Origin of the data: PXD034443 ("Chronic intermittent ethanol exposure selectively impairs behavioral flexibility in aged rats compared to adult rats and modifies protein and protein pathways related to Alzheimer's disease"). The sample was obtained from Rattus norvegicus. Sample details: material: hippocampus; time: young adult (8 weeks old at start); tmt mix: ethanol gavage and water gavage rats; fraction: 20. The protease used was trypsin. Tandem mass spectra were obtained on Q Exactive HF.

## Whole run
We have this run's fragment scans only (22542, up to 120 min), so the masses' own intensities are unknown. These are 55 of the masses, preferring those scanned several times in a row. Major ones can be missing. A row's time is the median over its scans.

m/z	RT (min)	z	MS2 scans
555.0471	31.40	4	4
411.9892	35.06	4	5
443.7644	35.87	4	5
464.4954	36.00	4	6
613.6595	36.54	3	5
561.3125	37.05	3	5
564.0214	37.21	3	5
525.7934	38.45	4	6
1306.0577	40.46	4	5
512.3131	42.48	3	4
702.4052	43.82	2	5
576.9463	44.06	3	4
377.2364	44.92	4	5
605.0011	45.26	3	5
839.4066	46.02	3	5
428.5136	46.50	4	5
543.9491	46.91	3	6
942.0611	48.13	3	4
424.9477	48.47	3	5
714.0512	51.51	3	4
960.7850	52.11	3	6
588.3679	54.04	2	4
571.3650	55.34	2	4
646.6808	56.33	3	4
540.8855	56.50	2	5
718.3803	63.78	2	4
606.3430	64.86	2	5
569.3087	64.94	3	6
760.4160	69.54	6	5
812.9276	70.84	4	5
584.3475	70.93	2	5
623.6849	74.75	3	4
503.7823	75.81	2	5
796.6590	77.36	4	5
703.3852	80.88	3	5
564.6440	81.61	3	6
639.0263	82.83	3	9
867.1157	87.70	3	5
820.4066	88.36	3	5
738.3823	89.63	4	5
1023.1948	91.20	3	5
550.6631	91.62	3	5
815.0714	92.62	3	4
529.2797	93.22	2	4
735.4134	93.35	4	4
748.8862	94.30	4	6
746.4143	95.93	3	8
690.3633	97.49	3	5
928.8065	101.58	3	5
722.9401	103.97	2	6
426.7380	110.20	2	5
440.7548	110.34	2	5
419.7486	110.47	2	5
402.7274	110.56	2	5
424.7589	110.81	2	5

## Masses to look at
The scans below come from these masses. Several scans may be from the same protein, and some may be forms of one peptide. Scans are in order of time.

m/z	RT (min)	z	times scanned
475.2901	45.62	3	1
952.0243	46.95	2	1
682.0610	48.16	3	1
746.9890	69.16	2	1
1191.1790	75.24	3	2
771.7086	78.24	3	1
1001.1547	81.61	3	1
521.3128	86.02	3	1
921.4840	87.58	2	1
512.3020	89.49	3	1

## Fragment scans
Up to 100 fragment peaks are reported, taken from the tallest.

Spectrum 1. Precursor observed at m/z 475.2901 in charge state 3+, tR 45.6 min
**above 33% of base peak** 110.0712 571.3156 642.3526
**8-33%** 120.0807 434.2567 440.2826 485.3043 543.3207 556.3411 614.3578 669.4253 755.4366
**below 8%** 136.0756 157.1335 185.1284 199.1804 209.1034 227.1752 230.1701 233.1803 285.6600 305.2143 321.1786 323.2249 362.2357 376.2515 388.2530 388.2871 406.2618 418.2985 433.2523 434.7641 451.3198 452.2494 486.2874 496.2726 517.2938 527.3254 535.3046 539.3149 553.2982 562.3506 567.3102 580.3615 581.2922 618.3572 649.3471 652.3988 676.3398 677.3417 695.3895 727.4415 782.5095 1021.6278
Peak annotations:
110.0712 imm(H)
120.0807 imm(F)
305.2143 tag ion
376.2515 b1
451.3198 y1
652.3988 y3-NH3
669.4253 y3
727.4415 a4
755.4366 b4
Peptide: [TMTpro]-ALEHAFK[TMTpro] (prob. 0.40); alternatively [TMTpro]-GPPAAGAFK[TMTpro] (prob. 0.20)
More than one peptide fits the precursor and some of the fragments.

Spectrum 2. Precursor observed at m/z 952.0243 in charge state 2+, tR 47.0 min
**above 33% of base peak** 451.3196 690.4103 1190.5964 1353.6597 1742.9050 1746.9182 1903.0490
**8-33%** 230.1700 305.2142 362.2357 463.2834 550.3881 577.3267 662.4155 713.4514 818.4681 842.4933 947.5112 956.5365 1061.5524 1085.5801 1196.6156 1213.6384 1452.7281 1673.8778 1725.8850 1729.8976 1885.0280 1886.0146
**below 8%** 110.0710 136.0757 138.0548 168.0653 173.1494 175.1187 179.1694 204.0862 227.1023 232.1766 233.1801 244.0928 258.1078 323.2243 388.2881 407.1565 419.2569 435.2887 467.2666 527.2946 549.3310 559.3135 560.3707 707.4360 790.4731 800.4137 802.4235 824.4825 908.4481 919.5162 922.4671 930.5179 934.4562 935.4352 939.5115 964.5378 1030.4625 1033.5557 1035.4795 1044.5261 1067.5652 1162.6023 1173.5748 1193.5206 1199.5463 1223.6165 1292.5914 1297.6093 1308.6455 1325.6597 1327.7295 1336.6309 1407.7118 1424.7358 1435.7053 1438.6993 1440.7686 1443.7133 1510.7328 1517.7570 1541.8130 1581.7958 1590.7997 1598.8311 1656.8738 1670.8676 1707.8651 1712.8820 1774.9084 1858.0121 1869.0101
Peak annotations:
136.0757 imm(Y)
244.0928 internal-EN
258.1078 internal-QE
305.2142 tag ion
362.2357 b1
407.1565 internal-NEY
435.2887 a2
451.3196 y1
463.2834 b2
549.3310 a3
550.3881 y2
559.3135 b3-H2O
577.3267 b3
662.4155 a4
690.4103 b4
713.4514 y3
790.4731 a5
818.4681 b5
824.4825 y4-H2O
842.4933 y4
919.5162 a6
939.5115 y5-NH3
947.5112 b6
956.5365 y5
1033.5557 a7
1044.5261 b7-NH3
1061.5524 b7
1067.5652 y6-H2O
1085.5801 y6
1162.6023 a8
1173.5748 b8-NH3
1190.5964 b8
1196.6156 y7-NH3
1213.6384 y7
1325.6597 a9
1336.6309 b9-NH3
1353.6597 b9
1424.7358 a10
1435.7053 b10-NH3
1440.7686 y9
1452.7281 b10
1541.8130 y10
1903.0490 precursor
Peptide: [TMTpro]-GTNIQENEYVK[TMTpro] (prob. 0.99)
Source protein: Protein pelota homolog (Pelo, Q5XIP1)

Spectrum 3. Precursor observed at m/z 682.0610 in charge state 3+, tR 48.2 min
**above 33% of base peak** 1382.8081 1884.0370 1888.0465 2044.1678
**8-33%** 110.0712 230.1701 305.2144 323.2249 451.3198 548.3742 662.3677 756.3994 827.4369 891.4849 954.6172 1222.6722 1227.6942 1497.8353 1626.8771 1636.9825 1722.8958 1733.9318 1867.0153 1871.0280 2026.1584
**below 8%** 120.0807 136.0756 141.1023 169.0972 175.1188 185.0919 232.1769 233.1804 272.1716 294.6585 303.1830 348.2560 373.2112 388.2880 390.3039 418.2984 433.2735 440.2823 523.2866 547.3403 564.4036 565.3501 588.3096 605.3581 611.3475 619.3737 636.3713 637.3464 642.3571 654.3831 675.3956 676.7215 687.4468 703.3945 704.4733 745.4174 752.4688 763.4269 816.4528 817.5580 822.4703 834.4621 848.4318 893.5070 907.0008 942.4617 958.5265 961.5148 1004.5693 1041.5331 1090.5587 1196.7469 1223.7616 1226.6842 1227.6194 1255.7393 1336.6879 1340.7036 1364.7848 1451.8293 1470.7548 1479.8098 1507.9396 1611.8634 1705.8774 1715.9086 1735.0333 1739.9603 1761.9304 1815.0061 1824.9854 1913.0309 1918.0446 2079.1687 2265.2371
Peak annotations:
110.0712 imm(H)
305.2144 tag ion
390.3039 a1
418.2984 b1
451.3198 y1
547.3403 b2
548.3742 y2
662.3677 b3
687.4468 y3-NH3
704.4733 y3
817.5580 y4
848.4318 b5
954.6172 y5
961.5148 b6
1090.5587 b7
1196.7469 y7
1227.6194 b8
1340.7036 b9
1364.7848 y9-H2O
1382.8081 y9
1497.8353 y10
1626.8771 y11
2044.1678 precursor
Peptide: [TMTpro]-LEN[Deamidated]GELEHIRPK[TMTpro] (prob. 0.99)
Source protein: Platelet-activating factor acetylhydrolase IB subunit alpha1 (Pafah1b3, O35263)

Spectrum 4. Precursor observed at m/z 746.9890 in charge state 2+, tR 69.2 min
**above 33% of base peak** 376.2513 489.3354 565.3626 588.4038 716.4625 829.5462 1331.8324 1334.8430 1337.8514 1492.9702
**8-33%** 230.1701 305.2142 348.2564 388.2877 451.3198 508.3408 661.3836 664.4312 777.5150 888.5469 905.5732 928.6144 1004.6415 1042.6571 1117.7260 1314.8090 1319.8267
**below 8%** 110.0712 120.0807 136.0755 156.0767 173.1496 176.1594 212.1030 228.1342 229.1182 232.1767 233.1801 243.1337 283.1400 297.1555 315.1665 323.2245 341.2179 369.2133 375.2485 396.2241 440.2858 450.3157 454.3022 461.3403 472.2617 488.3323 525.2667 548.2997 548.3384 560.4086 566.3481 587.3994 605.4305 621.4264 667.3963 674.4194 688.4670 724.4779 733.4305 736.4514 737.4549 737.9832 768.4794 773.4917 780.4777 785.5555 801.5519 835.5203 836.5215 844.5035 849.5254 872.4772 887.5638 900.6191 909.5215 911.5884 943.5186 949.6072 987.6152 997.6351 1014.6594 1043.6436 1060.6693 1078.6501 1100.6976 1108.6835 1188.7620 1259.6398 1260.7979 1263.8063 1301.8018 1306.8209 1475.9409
Peak annotations:
228.1342 internal-VQ
305.2142 tag ion
341.2179 internal-IVQ
348.2564 a1
376.2513 b1
440.2858 internal-VQLV
451.3198 y1
454.3022 internal-IVQL
461.3403 a2
489.3354 b2
548.3384 y2-NH3
560.4086 a3
565.3626 y2
588.4038 b3
664.4312 y3
688.4670 a4
716.4625 b4
737.9832 precursor-H2O^2
777.5150 y4
801.5519 a5
829.5462 b5
888.5469 y5-NH3
900.6191 a6
905.5732 y5
911.5884 b6-NH3
928.6144 b6
987.6152 y6-NH3
1004.6415 y6
1014.6594 a7
1042.6571 b7
1100.6976 y7-NH3
1117.7260 y7
1492.9702 precursor
Peptide: [TMTpro]-AIVQLVNK[TMTpro] (prob. 0.99)
Source protein: Platelet-activating factor acetylhydrolase IB subunit alpha1 (Pafah1b3, O35263)
Likely also present: [TMTpro]-QDLPNAMNAAEITDK[TMTpro]/3 at m/z 747.07, with b2 548.2997, y2 566.3481, b3 661.3836, y3 667.3963, y4 780.4777, b5 872.4772, y5 909.5215, b6 943.5186, b9 1259.6398

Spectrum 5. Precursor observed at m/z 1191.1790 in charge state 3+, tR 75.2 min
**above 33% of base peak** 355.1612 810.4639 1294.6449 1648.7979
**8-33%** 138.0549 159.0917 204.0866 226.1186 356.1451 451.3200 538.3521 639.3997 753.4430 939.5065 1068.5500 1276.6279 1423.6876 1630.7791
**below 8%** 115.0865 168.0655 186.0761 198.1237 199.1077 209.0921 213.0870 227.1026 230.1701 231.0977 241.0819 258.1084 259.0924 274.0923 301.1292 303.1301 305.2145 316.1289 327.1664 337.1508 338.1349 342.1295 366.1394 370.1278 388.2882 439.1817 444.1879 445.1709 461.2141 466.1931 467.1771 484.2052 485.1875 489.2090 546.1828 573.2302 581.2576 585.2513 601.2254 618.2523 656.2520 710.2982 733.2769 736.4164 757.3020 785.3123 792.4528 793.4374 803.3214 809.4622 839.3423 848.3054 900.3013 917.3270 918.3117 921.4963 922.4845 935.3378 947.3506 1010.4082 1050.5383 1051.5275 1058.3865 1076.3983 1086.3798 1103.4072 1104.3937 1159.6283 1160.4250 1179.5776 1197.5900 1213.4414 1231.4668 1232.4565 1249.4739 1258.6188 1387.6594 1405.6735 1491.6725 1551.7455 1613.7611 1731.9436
Peak annotations:
159.0917 imm(W)
198.1237 internal-PQ-CO
199.1077 internal-EP-CO
209.0921 internal-EP-H2O
213.0870 internal-ET-H2O
226.1186 internal-PQ
227.1026 internal-EP
231.0977 internal-ET
241.0819 internal-EE-H2O
258.1084 internal-QE
259.0924 internal-EE
301.1292 internal-NW
303.1301 b3
305.2145 tag ion
316.1289 internal-WE
337.1508 internal-EPQ-H2O
338.1349 internal-EPE-H2O
355.1612 internal-EPQ
356.1451 internal-EPE
444.1879 internal-GAWE
445.1709 internal-WEE
451.3200 y1
461.2141 a4
484.2052 internal-EPQE
485.1875 internal-EPEE
489.2090 b4
538.3521 y2
546.1828 internal-WEDD
581.2576 internal-PQEPE
601.2254 b5-NH3
618.2523 b5
639.3997 y3
656.2520 internal-PEEEGN
710.2982 internal-PQEPEE
733.2769 b6
736.4164 y4-NH3
753.4430 y4
792.4528 y5-H2O
793.4374 y5-NH3
810.4639 y5
848.3054 b7
917.3270 b8-H2O
918.3117 b8-NH3
921.4963 y6-H2O
922.4845 y6-NH3
935.3378 b8
939.5065 y6
1050.5383 y7-H2O
1051.5275 y7-NH3
1068.5500 y7
1103.4072 b9-H2O
1104.3937 b9-NH3
1160.4250 b10-H2O
1179.5776 y8-H2O
1197.5900 y8
1231.4668 b11-H2O
1232.4565 b11-NH3
1249.4739 b11
1276.6279 y9-H2O
1294.6449 y9
1405.6735 y10-H2O
1423.6876 y10
1551.7455 y11
1630.7791 y12-H2O
1648.7979 y12
Peptide: TSNWEDDSWGAWEETEPQEPEEEGNTSK[TMTpro] (prob. 0.99)
Source protein: Rab3 GTPase-activating protein non-catalytic subunit (Rab3gap2, Q5U1Z0)

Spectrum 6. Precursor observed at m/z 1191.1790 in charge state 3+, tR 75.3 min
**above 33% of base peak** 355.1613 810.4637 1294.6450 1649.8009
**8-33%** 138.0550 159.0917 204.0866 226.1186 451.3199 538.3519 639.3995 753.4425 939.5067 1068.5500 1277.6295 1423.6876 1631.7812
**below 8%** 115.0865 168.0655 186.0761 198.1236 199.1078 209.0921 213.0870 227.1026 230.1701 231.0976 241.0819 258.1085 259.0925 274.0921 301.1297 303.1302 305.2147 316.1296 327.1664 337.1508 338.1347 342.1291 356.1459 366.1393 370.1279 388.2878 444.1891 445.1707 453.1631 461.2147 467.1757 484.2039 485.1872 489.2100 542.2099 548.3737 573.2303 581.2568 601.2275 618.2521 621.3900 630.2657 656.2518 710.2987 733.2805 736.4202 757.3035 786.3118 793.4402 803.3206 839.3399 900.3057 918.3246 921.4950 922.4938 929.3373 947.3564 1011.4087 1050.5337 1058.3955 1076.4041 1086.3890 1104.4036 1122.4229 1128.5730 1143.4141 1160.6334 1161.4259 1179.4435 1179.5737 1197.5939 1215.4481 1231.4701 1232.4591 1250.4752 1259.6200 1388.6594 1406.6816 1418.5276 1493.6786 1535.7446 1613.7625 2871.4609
Same precursor as scan 5 and at about the same time. The peaks in common include that scan's y3, y4, y5, y6, y7, y8, y9 and y10.
Peak annotations:
159.0917 imm(W)
198.1236 internal-PQ-CO
199.1078 internal-EP-CO
209.0921 internal-EP-H2O
213.0870 internal-ET-H2O
226.1186 internal-PQ
227.1026 internal-EP
231.0976 internal-ET
241.0819 internal-EE-H2O
258.1085 internal-QE
259.0925 internal-EE
301.1297 internal-NW
303.1302 b3
305.2147 tag ion
316.1296 internal-WE
337.1508 internal-EPQ-H2O
338.1347 internal-EPE-H2O
355.1613 internal-EPQ
356.1459 internal-EPE
444.1891 internal-GAWE
445.1707 internal-WEE
451.3199 y1
461.2147 a4
484.2039 internal-EPQE
485.1872 internal-EPEE
489.2100 b4
538.3519 y2
542.2099 internal-PEEEG
581.2568 internal-PQEPE
601.2275 b5-NH3
618.2521 b5
621.3900 y3-H2O
639.3995 y3
656.2518 internal-PEEEGN
710.2987 internal-PQEPEE
733.2805 b6
736.4202 y4-NH3
753.4425 y4
793.4402 y5-NH3
810.4637 y5
921.4950 y6-H2O
939.5067 y6
1050.5337 y7-H2O
1068.5500 y7
1179.5737 y8-H2O
1197.5939 y8
1231.4701 b11-H2O
1232.4591 b11-NH3
1277.6295 y9-NH3
1294.6450 y9
1418.5276 b12-NH3
1423.6876 y10
1631.7812 y12-NH3
Peptide: TSNWEDDSWGAWEETEPQEPEEEGNTSK[TMTpro] (prob. 0.99)
Source protein: Rab3 GTPase-activating protein non-catalytic subunit (Rab3gap2, Q5U1Z0)

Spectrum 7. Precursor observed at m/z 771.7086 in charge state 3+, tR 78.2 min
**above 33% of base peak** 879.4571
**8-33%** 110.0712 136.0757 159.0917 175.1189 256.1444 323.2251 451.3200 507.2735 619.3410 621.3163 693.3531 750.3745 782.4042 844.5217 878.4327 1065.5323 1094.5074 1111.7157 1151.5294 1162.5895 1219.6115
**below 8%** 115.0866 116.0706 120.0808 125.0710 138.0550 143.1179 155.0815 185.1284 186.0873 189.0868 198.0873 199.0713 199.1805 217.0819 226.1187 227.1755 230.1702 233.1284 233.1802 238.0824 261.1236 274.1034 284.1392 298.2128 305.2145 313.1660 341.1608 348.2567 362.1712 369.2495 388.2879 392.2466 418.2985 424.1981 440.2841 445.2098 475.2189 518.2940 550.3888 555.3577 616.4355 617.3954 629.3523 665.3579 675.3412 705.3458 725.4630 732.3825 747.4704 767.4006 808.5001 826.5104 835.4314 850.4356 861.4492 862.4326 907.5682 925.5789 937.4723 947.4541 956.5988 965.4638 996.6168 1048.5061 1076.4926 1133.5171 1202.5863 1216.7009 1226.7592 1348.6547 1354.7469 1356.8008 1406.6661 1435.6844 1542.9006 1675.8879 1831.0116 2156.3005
Peak annotations:
136.0757 imm(Y)
155.0815 internal-GP
159.0917 imm(W)
175.1189 y1
186.0873 internal-GQ
189.0868 internal-SE-CO
199.0713 internal-SE-H2O
217.0819 internal-SE
233.1284 internal-PY-CO
256.1444 internal-PW-CO
261.1236 internal-PY
274.1034 internal-SEG
284.1392 internal-PW
305.2145 tag ion
341.1608 internal-GPW
362.1712 internal-PYT
392.2466 b1
507.2735 b2
518.2940 y4
619.3410 y5
665.3579 a3
675.3412 b3-H2O
693.3531 b3
705.3458 internal-PYTTLE
750.3745 b4
782.4042 y6
850.4356 a5
861.4492 y7-H2O
862.4326 y7-NH3
878.4327 b5
879.4571 y7
937.4723 a6
947.4541 b6-H2O
965.4638 b6
1048.5061 y8-NH3
1065.5323 y8
1076.4926 b7-H2O
1094.5074 b7
1133.5171 b8-H2O
1151.5294 b8
1162.5895 y9
1202.5863 y10-NH3
1219.6115 y10
1348.6547 y11
1435.6844 y12
Peptide: [TMTpro]-SDWGQSEGPWPYTTLER (prob. 0.99)
Source protein: Astrotactin-2 (Astn2, A0A096MK06)

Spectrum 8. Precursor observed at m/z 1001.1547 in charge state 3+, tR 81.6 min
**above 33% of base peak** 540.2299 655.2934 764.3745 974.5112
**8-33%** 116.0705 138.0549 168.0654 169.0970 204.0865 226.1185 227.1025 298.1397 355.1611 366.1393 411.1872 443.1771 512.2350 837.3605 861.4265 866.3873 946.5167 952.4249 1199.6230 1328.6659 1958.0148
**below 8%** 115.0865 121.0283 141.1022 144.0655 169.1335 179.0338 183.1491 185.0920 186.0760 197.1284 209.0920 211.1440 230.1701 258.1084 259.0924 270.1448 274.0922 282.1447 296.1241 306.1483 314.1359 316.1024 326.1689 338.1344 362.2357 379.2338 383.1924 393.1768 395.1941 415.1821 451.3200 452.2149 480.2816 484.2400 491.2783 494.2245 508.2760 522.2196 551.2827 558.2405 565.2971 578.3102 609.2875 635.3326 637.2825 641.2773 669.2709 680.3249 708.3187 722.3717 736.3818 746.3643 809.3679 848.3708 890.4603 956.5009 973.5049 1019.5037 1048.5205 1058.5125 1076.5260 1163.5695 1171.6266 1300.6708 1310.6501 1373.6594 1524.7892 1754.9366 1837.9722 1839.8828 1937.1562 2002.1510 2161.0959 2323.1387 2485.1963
Peak annotations:
116.0705 y1
141.1022 internal-PA-CO
169.0970 internal-PA
169.1335 internal-PV-CO
183.1491 internal-PL-CO
185.0920 internal-PS
197.1284 internal-PV
211.1440 internal-PL
226.1185 internal-PQ
227.1025 y2-H2O
258.1084 internal-QE
259.0924 internal-EE
282.1447 internal-PPS
296.1241 internal-PSE-H2O
298.1397 internal-PAE
314.1359 internal-PSE
326.1689 internal-EPV
355.1611 internal-PQE
362.2357 b1
379.2338 internal-PLPA
383.1924 internal-PVEG
395.1941 internal-PAEP
411.1872 internal-EPPS
415.1821 internal-VEGE
443.1771 y4-H2O
452.2149 internal-PQEP
491.2783 b2
508.2760 internal-PLPAE
512.2350 internal-PVEGE
540.2299 y5-H2O
551.2827 internal-PQEPV
558.2405 y5
565.2971 internal-PLPQE
578.3102 b3
609.2875 internal-PVEGEP
635.3326 b4
637.2825 y6-H2O
655.2934 y6
680.3249 internal-PQEPVE
736.3818 a5
746.3643 b5-H2O
764.3745 b5
837.3605 y8-H2O
861.4265 b6
946.5167 a7
952.4249 y9
956.5009 b7-H2O
974.5112 b7
1171.6266 a9
1199.6230 b9
1300.6708 a10
1310.6501 b10-H2O
1328.6659 b10
1524.7892 b12
1839.8828 b15
Peptide: [TMTpro]-GESGEPLPQEPVEGEPLPAEPPSEEP (prob. 0.99)
Source protein: Conserved oligomeric Golgi complex subunit 8 (Cog8, A6IYY8)

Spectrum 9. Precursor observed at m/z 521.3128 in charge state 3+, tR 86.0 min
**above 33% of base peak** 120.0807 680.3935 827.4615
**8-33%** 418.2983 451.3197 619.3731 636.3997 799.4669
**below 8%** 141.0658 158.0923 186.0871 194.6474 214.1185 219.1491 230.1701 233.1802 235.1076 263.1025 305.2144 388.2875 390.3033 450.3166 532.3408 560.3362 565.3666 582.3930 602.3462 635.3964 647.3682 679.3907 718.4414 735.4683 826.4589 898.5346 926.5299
Peak annotations:
120.0807 imm(F)
158.0923 internal-NA-CO
186.0871 internal-NA
214.1185 internal-VN
235.1076 internal-FD-CO
263.1025 internal-FD
305.2144 tag ion
390.3033 a1
418.2983 b1
451.3197 y1
565.3666 b2
619.3731 y3-NH3
636.3997 y3
680.3935 b3
718.4414 y4-NH3
735.4683 y4
799.4669 a4
827.4615 b4
898.5346 a5
926.5299 b5
Peptide: [TMTpro]-LFDFVNAK[TMTpro] (prob. 0.99)
Source protein: FACT complex subunit SSRP1 (Ssrp1, Q04931)

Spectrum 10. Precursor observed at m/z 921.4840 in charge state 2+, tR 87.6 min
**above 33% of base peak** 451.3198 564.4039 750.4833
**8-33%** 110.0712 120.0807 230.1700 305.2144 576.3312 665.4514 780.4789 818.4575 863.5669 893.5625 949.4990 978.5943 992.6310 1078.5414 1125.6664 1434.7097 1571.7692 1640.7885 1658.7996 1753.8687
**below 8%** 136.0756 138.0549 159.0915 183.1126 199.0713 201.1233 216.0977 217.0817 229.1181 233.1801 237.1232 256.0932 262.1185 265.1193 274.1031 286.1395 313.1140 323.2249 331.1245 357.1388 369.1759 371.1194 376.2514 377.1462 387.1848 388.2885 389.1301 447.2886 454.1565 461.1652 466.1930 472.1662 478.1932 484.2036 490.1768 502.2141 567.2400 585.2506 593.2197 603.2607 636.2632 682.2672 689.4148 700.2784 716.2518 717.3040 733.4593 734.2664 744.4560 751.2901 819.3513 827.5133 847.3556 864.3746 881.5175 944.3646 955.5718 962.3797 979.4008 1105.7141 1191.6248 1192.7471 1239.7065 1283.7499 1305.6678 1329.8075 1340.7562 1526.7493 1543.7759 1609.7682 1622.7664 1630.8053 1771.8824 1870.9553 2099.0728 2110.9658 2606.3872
Peak annotations:
120.0807 imm(F)
159.0915 imm(W)
199.0713 internal-TD-H2O
201.1233 a2
216.0977 internal-TN
217.0817 internal-TD
229.1181 b2
256.0932 internal-DGT-H2O
262.1185 internal-NF
274.1031 internal-DGT
286.1395 b3
305.2144 tag ion
313.1140 internal-DTN-H2O
331.1245 internal-DTN
369.1759 b4-H2O
377.1462 internal-NFD
387.1848 b4
389.1301 internal-DGTD
451.3198 y1
478.1932 internal-DTNF
484.2036 b5-H2O
502.2141 b5
564.4039 y2
585.2506 b6-H2O
603.2607 b6
700.2784 b7-NH3
717.3040 b7
733.4593 y3-NH3
750.4833 y3
863.5669 y4
864.3746 b8
962.3797 b9-NH3
978.5943 y5
979.4008 b9
1125.6664 y6
1239.7065 y7
1340.7562 y8
Peptide: LDGTDTNFDIWIK[TMTpro] (prob. 0.99)
Source protein: Protein SGT1 homolog (Sugt1, B0BN85)

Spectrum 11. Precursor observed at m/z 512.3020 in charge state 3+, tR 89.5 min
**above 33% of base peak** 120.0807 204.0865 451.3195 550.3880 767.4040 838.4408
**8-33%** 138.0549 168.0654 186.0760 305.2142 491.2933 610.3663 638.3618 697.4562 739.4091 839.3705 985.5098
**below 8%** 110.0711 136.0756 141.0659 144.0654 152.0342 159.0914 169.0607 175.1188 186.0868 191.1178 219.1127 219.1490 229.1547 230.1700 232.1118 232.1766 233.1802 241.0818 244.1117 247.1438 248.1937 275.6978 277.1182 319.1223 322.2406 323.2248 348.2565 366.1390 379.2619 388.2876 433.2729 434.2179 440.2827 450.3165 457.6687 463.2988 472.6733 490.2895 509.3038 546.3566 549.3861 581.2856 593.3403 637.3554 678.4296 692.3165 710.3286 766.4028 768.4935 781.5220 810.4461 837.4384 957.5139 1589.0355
Peak annotations:
120.0807 imm(F)
159.0914 imm(W)
191.1178 internal-AF-CO
219.1127 internal-AF
219.1490 internal-FV-CO
247.1438 internal-FV
275.6978 y2^2
277.1182 internal-FE
305.2142 tag ion
451.3195 y1
463.2988 a1
491.2933 b1
550.3880 y2
610.3663 a2
638.3618 b2
697.4562 y3
739.4091 a3
767.4040 b3
768.4935 y4
810.4461 a4
838.4408 b4
957.5139 a5
985.5098 b5
Peptide: [TMTpro]-WFEAFVK[TMTpro] (prob. 0.99)
Source protein: DnaJ homolog subfamily C member 2 (Dnajc2, Q7TQ20)

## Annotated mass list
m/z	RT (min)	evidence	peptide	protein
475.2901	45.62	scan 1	[TMTpro]-ALEHAFK[TMTpro] (only a guess)	-
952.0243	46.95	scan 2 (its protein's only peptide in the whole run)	[TMTpro]-GTNIQENEYVK[TMTpro]	Pelo (rests on one peptide)
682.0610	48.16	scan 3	[TMTpro]-LEN[Deamidated]GELEHIRPK[TMTpro]	Pafah1b3
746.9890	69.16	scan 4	[TMTpro]-AIVQLVNK[TMTpro]	Pafah1b3
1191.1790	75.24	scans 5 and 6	TSNWEDDSWGAWEETEPQEPEEEGNTSK[TMTpro]	Rab3gap2
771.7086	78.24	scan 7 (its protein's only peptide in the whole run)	[TMTpro]-SDWGQSEGPWPYTTLER	Astn2 (rests on one peptide)
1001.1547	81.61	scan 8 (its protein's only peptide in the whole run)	[TMTpro]-GESGEPLPQEPVEGEPLPAEPPSEEP	Cog8 (rests on one peptide)
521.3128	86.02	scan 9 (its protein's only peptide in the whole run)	[TMTpro]-LFDFVNAK[TMTpro]	Ssrp1 (rests on one peptide)
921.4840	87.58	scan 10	LDGTDTNFDIWIK[TMTpro]	Sugt1
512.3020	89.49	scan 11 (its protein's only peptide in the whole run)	[TMTpro]-WFEAFVK[TMTpro]	Dnajc2 (rests on one peptide)

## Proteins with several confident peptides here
- Scans 3 and 4: 2 peptides of Platelet-activating factor acetylhydrolase IB subunit alpha1 (Pafah1b3, O35263). These scans cover residues 85-96 and 120-127 of its 232 residues.